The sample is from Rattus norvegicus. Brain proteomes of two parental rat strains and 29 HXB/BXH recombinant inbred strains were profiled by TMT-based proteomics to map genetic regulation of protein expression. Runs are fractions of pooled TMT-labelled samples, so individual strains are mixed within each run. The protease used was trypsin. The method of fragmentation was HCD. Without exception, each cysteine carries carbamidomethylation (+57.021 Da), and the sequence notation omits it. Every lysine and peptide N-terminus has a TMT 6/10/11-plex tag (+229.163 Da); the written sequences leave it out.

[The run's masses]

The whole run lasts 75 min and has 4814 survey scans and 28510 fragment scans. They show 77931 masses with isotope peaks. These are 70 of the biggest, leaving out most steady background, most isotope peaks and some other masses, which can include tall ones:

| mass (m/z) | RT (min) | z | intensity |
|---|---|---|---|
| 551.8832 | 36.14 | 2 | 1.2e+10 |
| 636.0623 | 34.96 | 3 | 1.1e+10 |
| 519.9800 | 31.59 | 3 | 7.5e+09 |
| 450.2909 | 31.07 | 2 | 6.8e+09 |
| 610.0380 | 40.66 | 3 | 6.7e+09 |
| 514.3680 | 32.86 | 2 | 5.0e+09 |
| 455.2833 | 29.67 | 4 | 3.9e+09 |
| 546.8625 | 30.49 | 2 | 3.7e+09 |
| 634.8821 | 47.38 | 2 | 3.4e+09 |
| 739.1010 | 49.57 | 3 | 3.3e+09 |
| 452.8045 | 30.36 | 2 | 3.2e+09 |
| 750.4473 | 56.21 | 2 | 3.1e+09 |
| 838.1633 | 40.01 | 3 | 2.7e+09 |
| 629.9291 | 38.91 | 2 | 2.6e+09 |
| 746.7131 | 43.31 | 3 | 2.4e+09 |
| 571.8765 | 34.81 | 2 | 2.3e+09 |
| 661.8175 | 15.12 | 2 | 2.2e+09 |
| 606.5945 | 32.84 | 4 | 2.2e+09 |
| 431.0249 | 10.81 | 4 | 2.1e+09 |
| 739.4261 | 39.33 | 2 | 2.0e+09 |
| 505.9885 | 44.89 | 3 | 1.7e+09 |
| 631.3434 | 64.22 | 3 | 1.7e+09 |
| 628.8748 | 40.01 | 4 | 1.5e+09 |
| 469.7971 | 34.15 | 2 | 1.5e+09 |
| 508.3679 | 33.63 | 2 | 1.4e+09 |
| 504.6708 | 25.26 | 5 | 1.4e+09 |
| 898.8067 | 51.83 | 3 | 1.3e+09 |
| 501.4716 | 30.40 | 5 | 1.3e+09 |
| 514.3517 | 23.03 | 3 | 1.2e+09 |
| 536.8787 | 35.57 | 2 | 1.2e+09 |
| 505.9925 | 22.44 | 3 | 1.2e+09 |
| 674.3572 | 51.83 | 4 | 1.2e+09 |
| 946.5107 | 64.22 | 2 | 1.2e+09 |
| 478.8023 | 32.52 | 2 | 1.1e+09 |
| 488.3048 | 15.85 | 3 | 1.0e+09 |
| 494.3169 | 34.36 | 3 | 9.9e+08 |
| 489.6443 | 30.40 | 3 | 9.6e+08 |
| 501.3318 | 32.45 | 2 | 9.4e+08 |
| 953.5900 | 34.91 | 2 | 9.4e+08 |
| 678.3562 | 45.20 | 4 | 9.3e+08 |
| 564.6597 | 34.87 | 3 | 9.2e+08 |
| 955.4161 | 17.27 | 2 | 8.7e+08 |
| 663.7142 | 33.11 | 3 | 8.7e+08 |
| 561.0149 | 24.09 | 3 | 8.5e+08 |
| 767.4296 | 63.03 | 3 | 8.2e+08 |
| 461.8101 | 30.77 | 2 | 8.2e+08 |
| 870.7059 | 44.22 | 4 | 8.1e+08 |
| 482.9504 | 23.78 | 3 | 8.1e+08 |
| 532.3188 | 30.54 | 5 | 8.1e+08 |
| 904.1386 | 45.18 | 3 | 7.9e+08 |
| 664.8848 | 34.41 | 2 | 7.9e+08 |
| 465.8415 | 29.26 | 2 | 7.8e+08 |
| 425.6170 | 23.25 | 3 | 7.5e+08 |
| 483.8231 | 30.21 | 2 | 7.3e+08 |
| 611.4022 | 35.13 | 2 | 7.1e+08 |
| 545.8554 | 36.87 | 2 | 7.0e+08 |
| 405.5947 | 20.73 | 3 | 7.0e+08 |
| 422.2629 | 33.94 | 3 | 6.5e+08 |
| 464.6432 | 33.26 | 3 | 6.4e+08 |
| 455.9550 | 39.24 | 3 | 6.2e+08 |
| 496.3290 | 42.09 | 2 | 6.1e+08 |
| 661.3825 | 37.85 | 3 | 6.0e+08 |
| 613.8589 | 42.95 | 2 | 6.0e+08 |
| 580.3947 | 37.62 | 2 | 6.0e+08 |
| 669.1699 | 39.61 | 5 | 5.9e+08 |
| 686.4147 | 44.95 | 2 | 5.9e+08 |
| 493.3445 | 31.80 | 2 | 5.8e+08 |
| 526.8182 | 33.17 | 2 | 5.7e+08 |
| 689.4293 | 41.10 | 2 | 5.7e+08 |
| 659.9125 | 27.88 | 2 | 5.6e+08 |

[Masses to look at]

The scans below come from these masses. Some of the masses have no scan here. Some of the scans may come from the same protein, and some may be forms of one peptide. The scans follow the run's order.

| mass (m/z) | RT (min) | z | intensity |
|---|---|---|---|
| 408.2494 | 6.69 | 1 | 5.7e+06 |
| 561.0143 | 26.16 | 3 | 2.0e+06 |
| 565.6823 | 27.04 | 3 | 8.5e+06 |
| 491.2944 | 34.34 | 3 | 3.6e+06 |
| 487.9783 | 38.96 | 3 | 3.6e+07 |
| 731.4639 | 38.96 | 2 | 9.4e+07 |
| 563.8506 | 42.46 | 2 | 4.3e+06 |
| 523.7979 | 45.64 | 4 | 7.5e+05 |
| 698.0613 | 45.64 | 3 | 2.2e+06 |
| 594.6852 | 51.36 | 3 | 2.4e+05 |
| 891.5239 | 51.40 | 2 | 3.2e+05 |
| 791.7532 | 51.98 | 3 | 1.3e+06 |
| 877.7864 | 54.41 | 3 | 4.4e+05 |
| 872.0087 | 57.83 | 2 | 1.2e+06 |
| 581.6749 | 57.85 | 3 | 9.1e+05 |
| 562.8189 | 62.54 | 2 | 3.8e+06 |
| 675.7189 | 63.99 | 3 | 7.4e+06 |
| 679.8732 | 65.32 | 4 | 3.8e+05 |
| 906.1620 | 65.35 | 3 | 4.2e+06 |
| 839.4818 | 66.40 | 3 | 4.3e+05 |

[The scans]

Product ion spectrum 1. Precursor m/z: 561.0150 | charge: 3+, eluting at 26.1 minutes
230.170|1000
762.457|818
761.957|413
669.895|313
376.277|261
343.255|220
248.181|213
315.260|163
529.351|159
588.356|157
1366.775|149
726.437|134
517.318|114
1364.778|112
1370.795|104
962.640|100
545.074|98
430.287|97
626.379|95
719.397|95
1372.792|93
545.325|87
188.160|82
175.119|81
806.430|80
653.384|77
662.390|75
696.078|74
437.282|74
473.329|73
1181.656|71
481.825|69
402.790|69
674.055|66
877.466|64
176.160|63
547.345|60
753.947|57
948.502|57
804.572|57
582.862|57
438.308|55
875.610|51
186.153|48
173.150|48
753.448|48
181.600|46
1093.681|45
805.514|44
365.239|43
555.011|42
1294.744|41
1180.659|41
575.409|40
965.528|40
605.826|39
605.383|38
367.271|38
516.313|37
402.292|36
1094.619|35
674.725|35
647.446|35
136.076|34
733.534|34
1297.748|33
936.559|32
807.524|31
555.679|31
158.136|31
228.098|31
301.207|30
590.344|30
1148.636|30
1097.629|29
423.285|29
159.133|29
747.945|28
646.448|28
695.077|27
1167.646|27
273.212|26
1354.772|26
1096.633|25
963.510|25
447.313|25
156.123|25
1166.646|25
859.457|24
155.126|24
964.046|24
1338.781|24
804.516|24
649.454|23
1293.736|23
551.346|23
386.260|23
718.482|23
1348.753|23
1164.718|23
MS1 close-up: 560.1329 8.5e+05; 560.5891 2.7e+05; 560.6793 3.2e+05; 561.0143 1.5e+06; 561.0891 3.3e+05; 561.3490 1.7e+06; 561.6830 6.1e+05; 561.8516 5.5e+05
Proposed peptide: LTGSASMAKK
Assignment confidence: 50%
Source protein: DNA ligase 1 (Lig1, Q9JHY8), if the peptide is right
Peak assignments: 376.277 [y1] | 733.534 [y2] | 367.271 [y2 2+] | 804.572 [y3] | 402.790 [y3 2+] | 1093.681 [y6] | 547.345 [y6 2+] | 1338.781 [y9] | 669.895 [y9 2+] | 343.255 [b1] | 588.356 [b4] | 877.466 [b7] | 948.502 [b8] | 653.384 [b9 2+] | 859.457 [b7-H2O] | 315.260 [a1] | 473.329 [a3] | 555.011 [p-H2O 3+] | 230.170 [whole tag]

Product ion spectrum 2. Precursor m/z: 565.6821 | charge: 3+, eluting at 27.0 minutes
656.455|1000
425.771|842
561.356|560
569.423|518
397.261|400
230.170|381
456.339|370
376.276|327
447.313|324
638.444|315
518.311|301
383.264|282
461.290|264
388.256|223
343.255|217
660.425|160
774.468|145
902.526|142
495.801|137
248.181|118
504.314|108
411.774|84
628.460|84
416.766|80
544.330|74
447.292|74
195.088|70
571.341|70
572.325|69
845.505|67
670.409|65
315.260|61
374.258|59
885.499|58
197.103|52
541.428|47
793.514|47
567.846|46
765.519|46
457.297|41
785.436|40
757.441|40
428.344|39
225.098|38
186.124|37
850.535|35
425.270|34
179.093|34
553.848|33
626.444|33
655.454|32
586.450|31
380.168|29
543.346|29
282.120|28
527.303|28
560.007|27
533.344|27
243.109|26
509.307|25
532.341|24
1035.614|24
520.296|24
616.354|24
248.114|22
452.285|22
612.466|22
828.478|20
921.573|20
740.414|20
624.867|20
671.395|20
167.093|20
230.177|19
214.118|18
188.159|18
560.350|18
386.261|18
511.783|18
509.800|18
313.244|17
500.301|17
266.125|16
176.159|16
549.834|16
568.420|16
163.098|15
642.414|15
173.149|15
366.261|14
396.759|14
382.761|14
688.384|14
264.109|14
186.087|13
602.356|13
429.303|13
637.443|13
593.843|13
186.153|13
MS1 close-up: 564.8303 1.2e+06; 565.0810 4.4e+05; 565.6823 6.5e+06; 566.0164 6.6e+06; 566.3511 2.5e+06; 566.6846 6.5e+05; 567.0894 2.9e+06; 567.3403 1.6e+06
Proposed peptide: LLLSHGANVNAK
Assignment confidence: 99%
Source protein: Protein phosphatase 1 regulatory inhibitor subunit 16B (Ppp1r16b, D4AA72)
Peak assignments: 376.276 [y1] | 447.313 [y2] | 561.356 [y3] | 660.425 [y4] | 774.468 [y5] | 845.505 [y6] | 902.526 [y7] | 520.296 [y8 2+] | 343.255 [b1] | 456.339 [b2] | 569.423 [b3] | 656.455 [b4] | 793.514 [b5] | 397.261 [b5 2+] | 850.535 [b6] | 425.771 [b6 2+] | 921.573 [b7] | 461.290 [b7 2+] | 1035.614 [b8] | 518.311 [b8 2+] | 567.846 [b9 2+] | 624.867 [b10 2+] | 429.303 [y2-H2O] | 543.346 [y3-H2O] | 544.330 [y3-NH3] | 642.414 [y4-H2O] | 757.441 [y5-NH3] | 828.478 [y6-NH3] | 885.499 [y7-NH3] | 511.783 [y8-NH3 2+] | 638.444 [b4-H2O] | 388.256 [b5-H2O 2+] | 416.766 [b6-H2O 2+] | 452.285 [b7-H2O 2+] | 509.307 [b8-H2O 2+] | 509.800 [b8-NH3 2+] | 616.354 [b10-NH3 2+] | 315.260 [a1] | 428.344 [a2] | 541.428 [a3] | 628.460 [a4] | 765.519 [a5] | 560.007 [p-NH3 3+] | 167.093 [HG-CO internal] | 186.087 [AN internal] | 186.124 [NV-CO internal] | 195.088 [HG internal] | 197.103 [SH-CO internal] | 214.118 [NV internal] | 225.098 [SH internal] | 243.109 [GAN internal] | 264.109 [SHG-H2O internal] | 266.125 [HGA internal] | 282.120 [SHG internal] | 380.168 [HGAN internal] | 230.170 [whole tag]

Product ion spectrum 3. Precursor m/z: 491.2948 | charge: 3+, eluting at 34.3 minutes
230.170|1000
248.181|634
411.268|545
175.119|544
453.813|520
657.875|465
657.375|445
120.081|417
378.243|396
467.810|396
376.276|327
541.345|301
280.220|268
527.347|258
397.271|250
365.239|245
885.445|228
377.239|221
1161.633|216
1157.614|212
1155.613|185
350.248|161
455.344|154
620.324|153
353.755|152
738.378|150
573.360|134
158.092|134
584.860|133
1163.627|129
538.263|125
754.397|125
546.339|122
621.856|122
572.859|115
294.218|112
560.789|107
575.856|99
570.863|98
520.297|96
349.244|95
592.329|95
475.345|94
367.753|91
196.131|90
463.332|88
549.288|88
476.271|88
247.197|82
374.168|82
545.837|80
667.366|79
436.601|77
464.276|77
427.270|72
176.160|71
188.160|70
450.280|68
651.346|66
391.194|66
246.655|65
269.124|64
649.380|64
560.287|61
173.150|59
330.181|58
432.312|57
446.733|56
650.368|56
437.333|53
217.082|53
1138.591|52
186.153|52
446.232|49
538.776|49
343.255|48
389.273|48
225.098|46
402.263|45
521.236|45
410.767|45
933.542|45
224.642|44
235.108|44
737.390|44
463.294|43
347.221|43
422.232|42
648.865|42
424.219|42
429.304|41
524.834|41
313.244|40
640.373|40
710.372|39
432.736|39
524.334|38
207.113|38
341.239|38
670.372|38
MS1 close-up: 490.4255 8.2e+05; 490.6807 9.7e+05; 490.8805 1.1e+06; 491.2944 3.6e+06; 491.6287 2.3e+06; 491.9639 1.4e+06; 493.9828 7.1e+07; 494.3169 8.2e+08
Proposed peptide: KFSLFSER
Assignment confidence: 99%
Source protein: Integrin subunit alpha 6 (Itga6, A0ABK0LL92)
Peak assignments: 175.119 [y1] | 391.194 [y3] | 538.263 [y4] | 651.346 [y5] | 738.378 [y6] | 885.445 [y7] | 294.218 [b1 2+] | 367.753 [b2 2+] | 411.268 [b3 2+] | 467.810 [b4 2+] | 541.345 [b5 2+] | 584.860 [b6 2+] | 649.380 [b7 2+] | 158.092 [y1-NH3] | 374.168 [y3-NH3] | 521.236 [y4-NH3] | 402.263 [b3-H2O 2+] | 575.856 [b6-H2O 2+] | 640.373 [b7-H2O 2+] | 120.081 [imm(F)] | 230.170 [whole tag]

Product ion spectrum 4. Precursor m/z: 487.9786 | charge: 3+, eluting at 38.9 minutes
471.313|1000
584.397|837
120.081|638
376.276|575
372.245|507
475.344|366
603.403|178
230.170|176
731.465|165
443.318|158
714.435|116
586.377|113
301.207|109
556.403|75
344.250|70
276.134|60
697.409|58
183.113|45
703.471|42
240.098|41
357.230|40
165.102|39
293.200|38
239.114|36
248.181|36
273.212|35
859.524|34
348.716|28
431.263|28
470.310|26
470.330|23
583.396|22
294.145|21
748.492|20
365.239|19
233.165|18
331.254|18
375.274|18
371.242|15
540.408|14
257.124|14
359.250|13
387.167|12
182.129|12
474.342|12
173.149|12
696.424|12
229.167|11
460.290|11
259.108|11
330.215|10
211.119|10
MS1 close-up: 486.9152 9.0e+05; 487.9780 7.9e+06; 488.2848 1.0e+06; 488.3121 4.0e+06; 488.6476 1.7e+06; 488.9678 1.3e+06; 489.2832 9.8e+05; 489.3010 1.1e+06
Proposed peptide: AAVLFQQVK
Assignment confidence: 99%
Source protein: WD repeat-containing protein 7 (Wdr7, Q9ERH3)
Peak assignments: 376.276 [y1] | 475.344 [y2] | 603.403 [y3] | 301.207 [b1] | 372.245 [b2] | 471.313 [b3] | 584.397 [b4] | 731.465 [b5] | 859.524 [b6] | 359.250 [y1-NH3] | 586.377 [y3-NH3] | 714.435 [y4-NH3] | 273.212 [a1] | 344.250 [a2] | 443.318 [a3] | 556.403 [a4] | 703.471 [a5] | 257.124 [QQ internal] | 276.134 [FQ internal] | 431.263 [AVLF internal] | 120.081 [imm(F)] | 230.170 [whole tag]

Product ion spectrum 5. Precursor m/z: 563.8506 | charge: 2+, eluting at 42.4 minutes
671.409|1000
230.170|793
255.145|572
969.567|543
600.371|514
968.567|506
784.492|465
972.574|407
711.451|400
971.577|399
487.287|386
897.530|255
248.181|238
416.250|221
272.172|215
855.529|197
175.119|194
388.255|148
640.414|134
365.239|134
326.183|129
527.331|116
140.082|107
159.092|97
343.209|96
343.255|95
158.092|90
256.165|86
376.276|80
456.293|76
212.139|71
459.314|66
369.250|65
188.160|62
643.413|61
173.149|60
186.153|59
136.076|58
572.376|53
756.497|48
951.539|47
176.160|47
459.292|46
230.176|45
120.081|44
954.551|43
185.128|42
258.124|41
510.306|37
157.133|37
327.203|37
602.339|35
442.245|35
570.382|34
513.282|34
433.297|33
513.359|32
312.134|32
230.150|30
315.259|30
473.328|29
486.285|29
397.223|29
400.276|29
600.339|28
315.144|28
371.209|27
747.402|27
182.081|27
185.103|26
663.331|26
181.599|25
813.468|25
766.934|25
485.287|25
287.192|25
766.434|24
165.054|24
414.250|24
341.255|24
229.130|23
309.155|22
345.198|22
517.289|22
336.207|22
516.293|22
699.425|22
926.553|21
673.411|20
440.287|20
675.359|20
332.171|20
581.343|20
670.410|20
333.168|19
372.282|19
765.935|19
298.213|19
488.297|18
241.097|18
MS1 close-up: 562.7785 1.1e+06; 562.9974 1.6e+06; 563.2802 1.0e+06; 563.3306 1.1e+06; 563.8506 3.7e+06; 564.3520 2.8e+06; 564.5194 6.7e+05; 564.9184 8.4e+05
Proposed peptide: WALALAPR
Assignment confidence: 99%
Source protein: Metal transporter (Cnnm3, D4ACK7)
Peak assignments: 175.119 [y1] | 272.172 [y2] | 343.209 [y3] | 456.293 [y4] | 527.331 [y5] | 640.414 [y6] | 711.451 [y7] | 416.250 [b1] | 487.287 [b2] | 600.371 [b3] | 671.409 [b4] | 784.492 [b5] | 855.529 [b6] | 158.092 [y1-NH3] | 255.145 [y2-NH3] | 326.183 [y3-NH3] | 510.306 [y5-NH3] | 388.255 [a1] | 459.292 [a2] | 572.376 [a3] | 643.413 [a4] | 756.497 [a5] | 157.133 [AL-CO internal] | 185.128 [AL internal] | 256.165 [ALA internal] | 298.213 [LAL internal] | 369.250 [ALAL internal] | 159.092 [imm(W)] | 230.170 [whole tag]

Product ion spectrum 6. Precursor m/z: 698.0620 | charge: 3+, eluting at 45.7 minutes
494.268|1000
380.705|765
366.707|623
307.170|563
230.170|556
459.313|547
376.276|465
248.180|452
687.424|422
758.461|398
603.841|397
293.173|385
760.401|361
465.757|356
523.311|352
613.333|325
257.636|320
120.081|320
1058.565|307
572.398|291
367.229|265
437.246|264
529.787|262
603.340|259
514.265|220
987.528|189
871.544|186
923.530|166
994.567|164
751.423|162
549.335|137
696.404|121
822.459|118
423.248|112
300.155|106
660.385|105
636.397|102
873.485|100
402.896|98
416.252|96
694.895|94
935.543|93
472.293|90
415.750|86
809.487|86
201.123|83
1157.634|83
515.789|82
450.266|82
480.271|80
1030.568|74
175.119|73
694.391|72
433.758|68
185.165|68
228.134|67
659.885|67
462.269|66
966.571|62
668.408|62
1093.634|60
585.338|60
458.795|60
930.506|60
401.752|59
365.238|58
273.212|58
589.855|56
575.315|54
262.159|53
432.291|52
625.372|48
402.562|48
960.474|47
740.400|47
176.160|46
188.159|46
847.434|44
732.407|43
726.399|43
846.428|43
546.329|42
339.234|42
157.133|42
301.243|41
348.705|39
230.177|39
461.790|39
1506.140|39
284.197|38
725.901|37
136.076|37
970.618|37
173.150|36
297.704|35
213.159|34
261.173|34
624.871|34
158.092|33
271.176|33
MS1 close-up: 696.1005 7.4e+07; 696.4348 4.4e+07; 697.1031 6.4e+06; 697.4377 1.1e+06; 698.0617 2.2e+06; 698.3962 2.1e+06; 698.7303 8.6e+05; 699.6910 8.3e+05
Proposed peptide: HM(+15.99)VFLGGAVLADIM(+15.99)K
Assignment confidence: 99%
Source protein: Actin-related protein 2 (Actr2, Q5M7U6)
Peak assignments: 376.276 [y1] | 523.311 [y2] | 262.159 [y2 2+] | 636.397 [y3] | 751.423 [y4] | 822.459 [y5] | 935.543 [y6] | 367.229 [b1] | 514.265 [b2] | 257.636 [b2 2+] | 613.333 [b3] | 307.170 [b3 2+] | 760.401 [b4] | 380.705 [b4 2+] | 873.485 [b5] | 437.246 [b5 2+] | 930.506 [b6] | 465.757 [b6 2+] | 987.528 [b7] | 494.268 [b7 2+] | 1058.565 [b8] | 529.787 [b8 2+] | 1157.634 [b9] | 459.313 [y2-CH4SO] | 572.398 [y3-CH4SO] | 687.424 [y4-CH4SO] | 758.461 [y5-CH4SO] | 871.544 [y6-CH4SO] | 970.618 [y7-CH4SO] | 450.266 [b2-CH4SO] | 549.335 [b3-CH4SO] | 696.404 [b4-CH4SO] | 809.487 [b5-CH4SO] | 923.530 [b7-CH4SO] | 994.567 [b8-CH4SO] | 1093.634 [b9-CH4SO] | 339.234 [a1] | 585.338 [a3] | 732.407 [a4] | 1030.568 [a8] | 185.165 [VL-CO internal] | 213.159 [VL internal] | 228.134 [LGG internal] | 284.197 [AVL internal] | 300.155 [LAD internal] | 120.081 [imm(F)] | 230.170 [whole tag]

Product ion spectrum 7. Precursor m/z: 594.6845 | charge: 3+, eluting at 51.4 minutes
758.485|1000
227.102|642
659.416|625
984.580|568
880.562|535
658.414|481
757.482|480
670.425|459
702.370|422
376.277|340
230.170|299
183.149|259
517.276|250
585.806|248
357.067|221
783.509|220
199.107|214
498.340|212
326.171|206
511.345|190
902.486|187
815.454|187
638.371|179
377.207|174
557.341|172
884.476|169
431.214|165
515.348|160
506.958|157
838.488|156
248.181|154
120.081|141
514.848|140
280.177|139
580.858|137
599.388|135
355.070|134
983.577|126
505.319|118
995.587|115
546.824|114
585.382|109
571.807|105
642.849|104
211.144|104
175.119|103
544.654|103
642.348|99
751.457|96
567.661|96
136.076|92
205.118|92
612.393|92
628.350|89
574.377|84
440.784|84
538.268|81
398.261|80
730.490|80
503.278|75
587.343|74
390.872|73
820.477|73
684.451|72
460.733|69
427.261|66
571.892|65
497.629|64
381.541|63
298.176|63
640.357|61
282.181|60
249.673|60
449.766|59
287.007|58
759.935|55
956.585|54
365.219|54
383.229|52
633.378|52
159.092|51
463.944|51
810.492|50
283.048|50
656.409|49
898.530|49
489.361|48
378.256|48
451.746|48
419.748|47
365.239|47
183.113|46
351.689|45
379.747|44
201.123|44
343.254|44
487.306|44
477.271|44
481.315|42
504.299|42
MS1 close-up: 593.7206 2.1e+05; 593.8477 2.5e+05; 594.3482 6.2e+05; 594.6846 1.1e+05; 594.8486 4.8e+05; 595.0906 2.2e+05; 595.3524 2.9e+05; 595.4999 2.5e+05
Proposed peptide: M(+15.99)PLDLSPLATPIIR
Assignment confidence: 99%
Source protein: Cyclic AMP-dependent transcription factor ATF-2 (Atf2, Q00969)
Peak assignments: 175.119 [y1] | 498.340 [y4] | 249.673 [y4 2+] | 599.388 [y5] | 670.425 [y6] | 783.509 [y7] | 880.562 [y8] | 440.784 [y8 2+] | 377.207 [b1] | 587.343 [b3] | 702.370 [b4] | 815.454 [b5] | 902.486 [b6] | 481.315 [y4-NH3] | 638.371 [b4-CH4SO] | 751.457 [b5-CH4SO] | 838.488 [b6-CH4SO] | 884.476 [b6-H2O] | 282.181 [PLA internal] | 298.176 [LSP internal] | 326.171 [PLD internal] | 383.229 [PLAT internal] | 230.170 [whole tag]

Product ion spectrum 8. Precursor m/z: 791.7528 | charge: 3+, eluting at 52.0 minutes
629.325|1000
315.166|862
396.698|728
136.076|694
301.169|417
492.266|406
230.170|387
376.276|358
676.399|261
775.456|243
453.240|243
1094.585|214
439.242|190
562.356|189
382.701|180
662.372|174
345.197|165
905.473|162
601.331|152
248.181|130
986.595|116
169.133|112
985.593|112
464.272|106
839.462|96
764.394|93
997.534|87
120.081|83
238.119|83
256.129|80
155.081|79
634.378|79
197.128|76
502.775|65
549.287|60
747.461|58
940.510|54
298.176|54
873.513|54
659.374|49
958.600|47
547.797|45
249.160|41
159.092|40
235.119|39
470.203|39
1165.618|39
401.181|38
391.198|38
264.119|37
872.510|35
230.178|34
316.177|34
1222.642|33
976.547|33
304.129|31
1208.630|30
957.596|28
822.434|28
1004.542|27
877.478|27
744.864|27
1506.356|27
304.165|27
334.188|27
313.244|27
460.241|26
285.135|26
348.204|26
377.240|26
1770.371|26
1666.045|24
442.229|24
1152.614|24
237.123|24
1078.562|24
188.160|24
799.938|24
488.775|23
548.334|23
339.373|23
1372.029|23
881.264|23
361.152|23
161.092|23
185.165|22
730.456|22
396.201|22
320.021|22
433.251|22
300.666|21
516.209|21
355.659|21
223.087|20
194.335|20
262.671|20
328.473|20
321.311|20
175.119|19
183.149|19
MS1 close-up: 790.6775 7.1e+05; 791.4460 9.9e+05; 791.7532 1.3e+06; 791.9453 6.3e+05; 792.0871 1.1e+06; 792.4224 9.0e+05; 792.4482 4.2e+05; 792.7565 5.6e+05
Proposed peptide: DFHYIVFGAPGTYNWK
Assignment confidence: 99%
Source protein: Integrin subunit alpha 6 (Itga6, A0ABK0LL92)
Peak assignments: 376.276 [y1] | 562.356 [y2] | 676.399 [y3] | 839.462 [y4] | 940.510 [y5] | 997.534 [y6] | 1094.585 [y7] | 547.797 [y7 2+] | 1165.618 [y8] | 1222.642 [y9] | 345.197 [b1] | 492.266 [b2] | 629.325 [b3] | 315.166 [b3 2+] | 396.698 [b4 2+] | 905.473 [b5] | 453.240 [b5 2+] | 1004.542 [b6] | 502.775 [b6 2+] | 1208.630 [b8] | 659.374 [y3-NH3] | 822.434 [y4-NH3] | 464.272 [a2] | 601.331 [a3] | 877.478 [a5] | 976.547 [a6] | 155.081 [PG internal] | 238.119 [PGT-H2O internal] | 256.129 [PGT internal] | 285.135 [FH internal] | 304.165 [VFG internal] | 120.081 [imm(F)] | 136.076 [imm(Y)] | 159.092 [imm(W)] | 230.170 [whole tag]

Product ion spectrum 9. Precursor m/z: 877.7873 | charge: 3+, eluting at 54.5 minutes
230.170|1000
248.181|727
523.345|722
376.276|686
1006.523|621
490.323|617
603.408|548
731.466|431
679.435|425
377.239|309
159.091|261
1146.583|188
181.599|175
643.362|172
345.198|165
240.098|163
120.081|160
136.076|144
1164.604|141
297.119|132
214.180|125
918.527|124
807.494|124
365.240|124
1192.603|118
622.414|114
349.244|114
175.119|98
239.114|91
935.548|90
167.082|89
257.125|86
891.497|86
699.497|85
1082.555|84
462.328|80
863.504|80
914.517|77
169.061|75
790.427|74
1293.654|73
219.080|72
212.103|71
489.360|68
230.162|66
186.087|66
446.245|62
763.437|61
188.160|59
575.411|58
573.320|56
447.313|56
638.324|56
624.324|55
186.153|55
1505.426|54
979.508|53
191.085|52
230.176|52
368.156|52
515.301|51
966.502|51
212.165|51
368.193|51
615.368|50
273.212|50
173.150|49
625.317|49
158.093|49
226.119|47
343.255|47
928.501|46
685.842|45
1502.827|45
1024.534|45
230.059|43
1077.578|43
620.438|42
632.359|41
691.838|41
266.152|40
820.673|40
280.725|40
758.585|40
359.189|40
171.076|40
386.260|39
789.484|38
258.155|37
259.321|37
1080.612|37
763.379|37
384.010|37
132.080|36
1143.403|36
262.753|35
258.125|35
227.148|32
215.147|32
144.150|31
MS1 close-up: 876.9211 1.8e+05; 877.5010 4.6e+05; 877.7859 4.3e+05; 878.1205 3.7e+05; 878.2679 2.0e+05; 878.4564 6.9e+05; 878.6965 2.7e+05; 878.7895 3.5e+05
Proposed peptide: FLIQCDWTM(+15.99)AGQQQGVFK
Assignment confidence: 99%
Source protein: Protein TANC2 (Tanc2, F1LTE0)
Peak assignments: 376.276 [y1] | 523.345 [y2] | 622.414 [y3] | 679.435 [y4] | 807.494 [y5] | 935.548 [y6] | 377.239 [b1] | 490.323 [b2] | 603.408 [b3] | 731.466 [b4] | 891.497 [b5] | 1006.523 [b6] | 1192.603 [b7] | 1293.654 [b8] | 918.527 [y6-NH3] | 349.244 [a1] | 462.328 [a2] | 575.411 [a3] | 863.504 [a5] | 1164.604 [a7] | 158.093 [GQ-CO internal] | 186.087 [GQ internal] | 191.085 [M(+15.99)A-CO internal] | 219.080 [M(+15.99)A internal] | 257.125 [QQ internal] | 120.081 [imm(F)] | 159.091 [imm(W)] | 230.170 [whole tag]

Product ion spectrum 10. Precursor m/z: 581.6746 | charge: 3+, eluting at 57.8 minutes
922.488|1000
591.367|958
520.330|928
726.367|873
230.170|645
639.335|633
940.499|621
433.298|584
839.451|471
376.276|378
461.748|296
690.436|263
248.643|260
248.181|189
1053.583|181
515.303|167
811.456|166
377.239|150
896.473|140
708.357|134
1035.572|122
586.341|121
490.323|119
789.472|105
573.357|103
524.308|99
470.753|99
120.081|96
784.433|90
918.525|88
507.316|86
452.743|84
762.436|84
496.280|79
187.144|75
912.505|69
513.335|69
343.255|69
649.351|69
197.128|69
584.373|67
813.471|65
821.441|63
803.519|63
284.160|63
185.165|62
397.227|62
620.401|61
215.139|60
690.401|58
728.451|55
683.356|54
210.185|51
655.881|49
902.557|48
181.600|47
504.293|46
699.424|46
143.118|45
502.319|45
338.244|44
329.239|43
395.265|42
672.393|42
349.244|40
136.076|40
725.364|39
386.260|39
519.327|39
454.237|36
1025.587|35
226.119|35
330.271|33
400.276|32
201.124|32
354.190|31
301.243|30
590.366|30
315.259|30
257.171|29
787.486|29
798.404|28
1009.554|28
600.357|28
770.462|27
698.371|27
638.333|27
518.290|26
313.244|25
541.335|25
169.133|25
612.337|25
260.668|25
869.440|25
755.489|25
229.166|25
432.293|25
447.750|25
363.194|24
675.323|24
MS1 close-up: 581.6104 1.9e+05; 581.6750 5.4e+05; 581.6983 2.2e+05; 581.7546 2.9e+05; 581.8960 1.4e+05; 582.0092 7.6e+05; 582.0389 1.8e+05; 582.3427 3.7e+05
Proposed peptide: FFDSLTLVASGK
Assignment confidence: 99%
Source protein: ATP-binding cassette, subfamily G (WHITE), member 3 (Gbp6, A0A8I6A6V0)
Peak assignments: 376.276 [y1] | 433.298 [y2] | 520.330 [y3] | 260.668 [y3 2+] | 591.367 [y4] | 690.436 [y5] | 803.519 [y6] | 377.239 [b1] | 524.308 [b2] | 639.335 [b3] | 726.367 [b4] | 839.451 [b5] | 940.499 [b6] | 1053.583 [b7] | 502.319 [y3-H2O] | 573.357 [y4-H2O] | 708.357 [b4-H2O] | 821.441 [b5-H2O] | 922.488 [b6-H2O] | 1035.572 [b7-H2O] | 349.244 [a1] | 698.371 [a4] | 811.456 [a5] | 912.505 [a6] | 1025.587 [a7] | 187.144 [LT-CO internal] | 197.128 [LT-H2O internal] | 201.124 [SL internal] | 215.139 [LT internal] | 120.081 [imm(F)] | 230.170 [whole tag]

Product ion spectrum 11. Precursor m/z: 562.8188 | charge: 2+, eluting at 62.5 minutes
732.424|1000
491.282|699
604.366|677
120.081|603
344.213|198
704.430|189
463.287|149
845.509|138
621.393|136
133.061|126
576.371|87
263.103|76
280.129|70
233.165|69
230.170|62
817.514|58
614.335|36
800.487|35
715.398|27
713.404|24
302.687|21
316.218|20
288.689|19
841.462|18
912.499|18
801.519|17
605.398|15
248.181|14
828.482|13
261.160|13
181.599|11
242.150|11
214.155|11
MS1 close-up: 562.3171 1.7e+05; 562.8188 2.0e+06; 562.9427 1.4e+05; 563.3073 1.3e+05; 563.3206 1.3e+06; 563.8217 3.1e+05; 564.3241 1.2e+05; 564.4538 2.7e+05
Proposed peptide: NFLQLFN
Assignment confidence: 99%
Source protein: ATP-binding cassette, subfamily G (WHITE), member 3 (Gbp6, A0A8I6A6V0)
Peak assignments: 133.061 [y1] | 280.129 [y2] | 344.213 [b1] | 491.282 [b2] | 604.366 [b3] | 732.424 [b4] | 845.509 [b5] | 263.103 [y2-NH3] | 715.398 [b4-NH3] | 828.482 [b5-NH3] | 316.218 [a1] | 463.287 [a2] | 576.371 [a3] | 704.430 [a4] | 817.514 [a5] | 214.155 [LQ-CO internal] | 233.165 [FL-CO internal] | 242.150 [LQ internal] | 261.160 [FL internal] | 120.081 [imm(F)] | 230.170 [whole tag]

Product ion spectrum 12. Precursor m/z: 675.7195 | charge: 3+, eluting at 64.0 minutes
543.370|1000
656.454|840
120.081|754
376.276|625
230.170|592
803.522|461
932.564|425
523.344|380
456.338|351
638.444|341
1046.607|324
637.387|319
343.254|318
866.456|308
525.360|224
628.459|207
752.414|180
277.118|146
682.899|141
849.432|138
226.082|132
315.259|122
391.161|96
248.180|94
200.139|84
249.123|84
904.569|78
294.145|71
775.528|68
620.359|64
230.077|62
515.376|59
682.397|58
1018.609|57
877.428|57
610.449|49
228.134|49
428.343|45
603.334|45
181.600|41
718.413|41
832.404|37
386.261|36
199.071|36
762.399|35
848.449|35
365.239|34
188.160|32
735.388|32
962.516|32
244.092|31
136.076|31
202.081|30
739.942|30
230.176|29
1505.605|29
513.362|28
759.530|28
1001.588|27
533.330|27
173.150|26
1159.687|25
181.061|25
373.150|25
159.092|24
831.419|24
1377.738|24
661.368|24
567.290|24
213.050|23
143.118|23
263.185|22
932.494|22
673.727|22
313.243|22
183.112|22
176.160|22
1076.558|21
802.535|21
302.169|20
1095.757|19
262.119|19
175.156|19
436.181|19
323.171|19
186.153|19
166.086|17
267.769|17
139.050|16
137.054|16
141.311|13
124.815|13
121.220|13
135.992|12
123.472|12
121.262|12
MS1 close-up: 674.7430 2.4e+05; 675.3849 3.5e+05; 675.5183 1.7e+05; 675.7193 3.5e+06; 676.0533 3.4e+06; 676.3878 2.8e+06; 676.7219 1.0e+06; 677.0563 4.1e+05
Proposed peptide: LLSIFENINDNFK
Assignment confidence: 99%
Source protein: Armadillo repeat-containing X-linked protein 3 (Armcx3, Q5XID7)
Peak assignments: 376.276 [y1] | 523.344 [y2] | 637.387 [y3] | 752.414 [y4] | 866.456 [y5] | 343.254 [b1] | 456.338 [b2] | 543.370 [b3] | 656.454 [b4] | 803.522 [b5] | 932.564 [b6] | 1046.607 [b7] | 1159.687 [b8] | 620.359 [y3-NH3] | 735.388 [y4-NH3] | 848.449 [y5-H2O] | 849.432 [y5-NH3] | 962.516 [y6-NH3] | 1076.558 [y7-NH3] | 525.360 [b3-H2O] | 638.444 [b4-H2O] | 315.259 [a1] | 428.343 [a2] | 515.376 [a3] | 628.459 [a4] | 775.528 [a5] | 904.569 [a6] | 1018.609 [a7] | 200.139 [NI-CO internal] | 202.081 [ND-CO internal] | 226.082 [EN-H2O internal] | 228.134 [NI internal] | 230.077 [ND internal] | 244.092 [EN internal] | 249.123 [FE-CO internal] | 262.119 [NF internal] | 277.118 [FE internal] | 373.150 [FEN-H2O internal] | 391.161 [FEN internal] | 120.081 [imm(F)] | 230.170 [whole tag]

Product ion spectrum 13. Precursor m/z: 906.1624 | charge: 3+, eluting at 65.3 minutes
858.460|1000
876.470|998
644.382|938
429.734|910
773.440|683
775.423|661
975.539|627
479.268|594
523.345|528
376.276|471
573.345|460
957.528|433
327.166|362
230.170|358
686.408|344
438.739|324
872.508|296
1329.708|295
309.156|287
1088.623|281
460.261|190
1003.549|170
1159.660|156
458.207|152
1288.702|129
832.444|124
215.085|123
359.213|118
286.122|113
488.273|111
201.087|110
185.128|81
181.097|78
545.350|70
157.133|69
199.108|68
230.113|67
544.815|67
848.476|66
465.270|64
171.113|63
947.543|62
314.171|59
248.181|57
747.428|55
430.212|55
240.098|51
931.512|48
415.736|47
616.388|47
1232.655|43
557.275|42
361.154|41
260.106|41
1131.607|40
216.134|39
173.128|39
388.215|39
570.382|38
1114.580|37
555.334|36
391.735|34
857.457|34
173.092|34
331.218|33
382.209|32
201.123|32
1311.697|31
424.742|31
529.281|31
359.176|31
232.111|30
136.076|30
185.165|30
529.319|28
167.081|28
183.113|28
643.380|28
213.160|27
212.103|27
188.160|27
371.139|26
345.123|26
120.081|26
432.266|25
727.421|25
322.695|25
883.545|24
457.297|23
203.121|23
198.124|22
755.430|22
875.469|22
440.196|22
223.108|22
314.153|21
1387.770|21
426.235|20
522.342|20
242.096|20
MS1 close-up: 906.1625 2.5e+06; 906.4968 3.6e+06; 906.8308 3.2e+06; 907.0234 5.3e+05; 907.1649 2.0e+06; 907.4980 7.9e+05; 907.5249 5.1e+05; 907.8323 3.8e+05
Proposed peptide: ETLAMTVLAEVPTQMVSYFK
Assignment confidence: 99%
Source protein: Copine-1 (Cpne1, D4A1R8)
Peak assignments: 376.276 [y1] | 523.345 [y2] | 686.408 [y3] | 773.440 [y4] | 872.508 [y5] | 1003.549 [y6] | 1131.607 [y7] | 1232.655 [y8] | 1329.708 [y9] | 359.213 [b1] | 460.261 [b2] | 573.345 [b3] | 644.382 [b4] | 775.423 [b5] | 876.470 [b6] | 975.539 [b7] | 1088.623 [b8] | 1159.660 [b9] | 1288.702 [b10] | 1387.770 [b11] | 755.430 [y4-H2O] | 1114.580 [y7-NH3] | 1311.697 [y9-H2O] | 555.334 [b3-H2O] | 858.460 [b6-H2O] | 957.528 [b7-H2O] | 331.218 [a1] | 432.266 [a2] | 545.350 [a3] | 616.388 [a4] | 747.428 [a5] | 848.476 [a6] | 947.543 [a7] | 157.133 [LA-CO internal] | 171.113 [PT-CO internal] | 173.092 [AE-CO internal] | 173.128 [TV-CO internal] | 181.097 [PT-H2O internal] | 183.113 [TV-H2O internal] | 185.128 [LA internal] | 185.165 [VL-CO internal] | 199.108 [PT internal] | 201.087 [AE internal] | 201.123 [TV internal] | 212.103 [TQ-H2O internal] | 213.160 [VL internal] | 230.113 [TQ internal] | 232.111 [QM-CO internal] | 260.106 [QM internal] | 309.156 [PTQ-H2O internal] | 314.171 [LAE internal] | 327.166 [PTQ internal] | 359.176 [QMV internal] | 361.154 [TQM internal] | 426.235 [VPTQ internal] | 458.207 [PTQM internal] | 557.275 [PTQMV internal] | 120.081 [imm(F)] | 136.076 [imm(Y)] | 230.170 [whole tag]

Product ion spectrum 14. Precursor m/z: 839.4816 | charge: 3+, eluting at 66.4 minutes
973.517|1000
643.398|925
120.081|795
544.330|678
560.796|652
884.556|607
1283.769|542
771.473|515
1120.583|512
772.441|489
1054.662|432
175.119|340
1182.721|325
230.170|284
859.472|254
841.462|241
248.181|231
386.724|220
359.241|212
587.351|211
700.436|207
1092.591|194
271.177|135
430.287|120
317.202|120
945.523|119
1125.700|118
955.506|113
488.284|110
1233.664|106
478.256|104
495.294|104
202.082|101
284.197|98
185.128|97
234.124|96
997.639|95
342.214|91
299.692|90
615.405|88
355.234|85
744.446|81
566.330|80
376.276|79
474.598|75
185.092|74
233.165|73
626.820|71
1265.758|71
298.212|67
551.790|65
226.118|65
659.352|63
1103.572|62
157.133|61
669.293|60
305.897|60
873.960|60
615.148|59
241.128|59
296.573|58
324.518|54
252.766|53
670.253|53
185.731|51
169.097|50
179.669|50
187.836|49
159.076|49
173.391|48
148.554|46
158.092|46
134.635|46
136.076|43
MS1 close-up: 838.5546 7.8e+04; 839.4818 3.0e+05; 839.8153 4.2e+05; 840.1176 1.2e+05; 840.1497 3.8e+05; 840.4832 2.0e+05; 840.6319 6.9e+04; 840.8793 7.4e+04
Proposed peptide: SLNVESNFITGAGILALVEALR
Assignment confidence: 99%
Source protein: Tropomodulin-2 (Tmod2, P70566)
Peak assignments: 175.119 [y1] | 359.241 [y3] | 488.284 [y4] | 587.351 [y5] | 700.436 [y6] | 771.473 [y7] | 884.556 [y8] | 997.639 [y9] | 1054.662 [y10] | 1125.700 [y11] | 1182.721 [y12] | 1283.769 [y13] | 317.202 [b1] | 430.287 [b2] | 544.330 [b3] | 643.398 [b4] | 772.441 [b5] | 859.472 [b6] | 973.517 [b7] | 1120.583 [b8] | 1233.664 [b9] | 158.092 [y1-NH3] | 271.177 [y2-NH3] | 342.214 [y3-NH3] | 1265.758 [y13-H2O] | 841.462 [b6-H2O] | 955.506 [b7-H2O] | 615.405 [a4] | 744.446 [a5] | 945.523 [a7] | 1092.591 [a8] | 157.133 [LA-CO internal] | 159.076 [TG internal] | 185.128 [LA internal] | 202.082 [SN internal] | 284.197 [GIL internal] | 298.212 [ILA internal] | 355.234 [AGIL internal] | 120.081 [imm(F)] | 230.170 [whole tag]

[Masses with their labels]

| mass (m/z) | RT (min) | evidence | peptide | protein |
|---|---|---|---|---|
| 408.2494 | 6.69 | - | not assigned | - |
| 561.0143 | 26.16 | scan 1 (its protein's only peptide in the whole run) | LTGSASMAKK (uncertain) | Lig1, if the peptide is right (rests on one peptide) |
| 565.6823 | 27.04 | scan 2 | LLLSHGANVNAK | Ppp1r16b |
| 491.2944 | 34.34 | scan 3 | KFSLFSER | Itga6 |
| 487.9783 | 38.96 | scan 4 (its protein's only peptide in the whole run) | AAVLFQQVK | Wdr7 (rests on one peptide) |
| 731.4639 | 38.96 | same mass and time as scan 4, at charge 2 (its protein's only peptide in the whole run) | AAVLFQQVK | Wdr7 (rests on one peptide) |
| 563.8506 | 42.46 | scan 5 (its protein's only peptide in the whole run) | WALALAPR | Cnnm3 (rests on one peptide) |
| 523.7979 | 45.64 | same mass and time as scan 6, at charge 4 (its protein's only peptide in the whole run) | HM(+15.99)VFLGGAVLADIM(+15.99)K | Actr2 (rests on one peptide) |
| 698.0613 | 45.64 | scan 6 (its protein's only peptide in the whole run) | HM(+15.99)VFLGGAVLADIM(+15.99)K | Actr2 (rests on one peptide) |
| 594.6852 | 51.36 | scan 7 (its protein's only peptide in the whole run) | M(+15.99)PLDLSPLATPIIR | Atf2 (rests on one peptide) |
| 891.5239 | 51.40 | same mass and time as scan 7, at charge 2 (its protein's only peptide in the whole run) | M(+15.99)PLDLSPLATPIIR | Atf2 (rests on one peptide) |
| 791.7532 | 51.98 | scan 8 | DFHYIVFGAPGTYNWK | Itga6 |
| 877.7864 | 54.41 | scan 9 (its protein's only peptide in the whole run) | FLIQCDWTM(+15.99)AGQQQGVFK | Tanc2 (rests on one peptide) |
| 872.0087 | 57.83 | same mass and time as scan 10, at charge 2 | FFDSLTLVASGK | Gbp6 |
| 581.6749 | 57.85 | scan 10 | FFDSLTLVASGK | Gbp6 |
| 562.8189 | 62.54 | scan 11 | NFLQLFN | Gbp6 |
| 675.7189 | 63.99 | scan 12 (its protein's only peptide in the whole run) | LLSIFENINDNFK | Armcx3 (rests on one peptide) |
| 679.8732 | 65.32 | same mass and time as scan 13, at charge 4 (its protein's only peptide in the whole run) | ETLAMTVLAEVPTQMVSYFK | Cpne1 (rests on one peptide) |
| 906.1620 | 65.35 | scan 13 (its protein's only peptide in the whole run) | ETLAMTVLAEVPTQMVSYFK | Cpne1 (rests on one peptide) |
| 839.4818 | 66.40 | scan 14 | SLNVESNFITGAGILALVEALR | Tmod2 |

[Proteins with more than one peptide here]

- Scans 3 and 8: 2 peptides of Integrin subunit alpha 6 (Itga6, A0ABK0LL92). These scans cover residues 199-214 and 953-960 of its 1129 residues.
- Scans 10 and 11: 2 peptides of ATP-binding cassette, subfamily G (WHITE), member 3 (Gbp6, A0A8I6A6V0). These scans cover residues 245-256 and 652-658 of its 658 residues.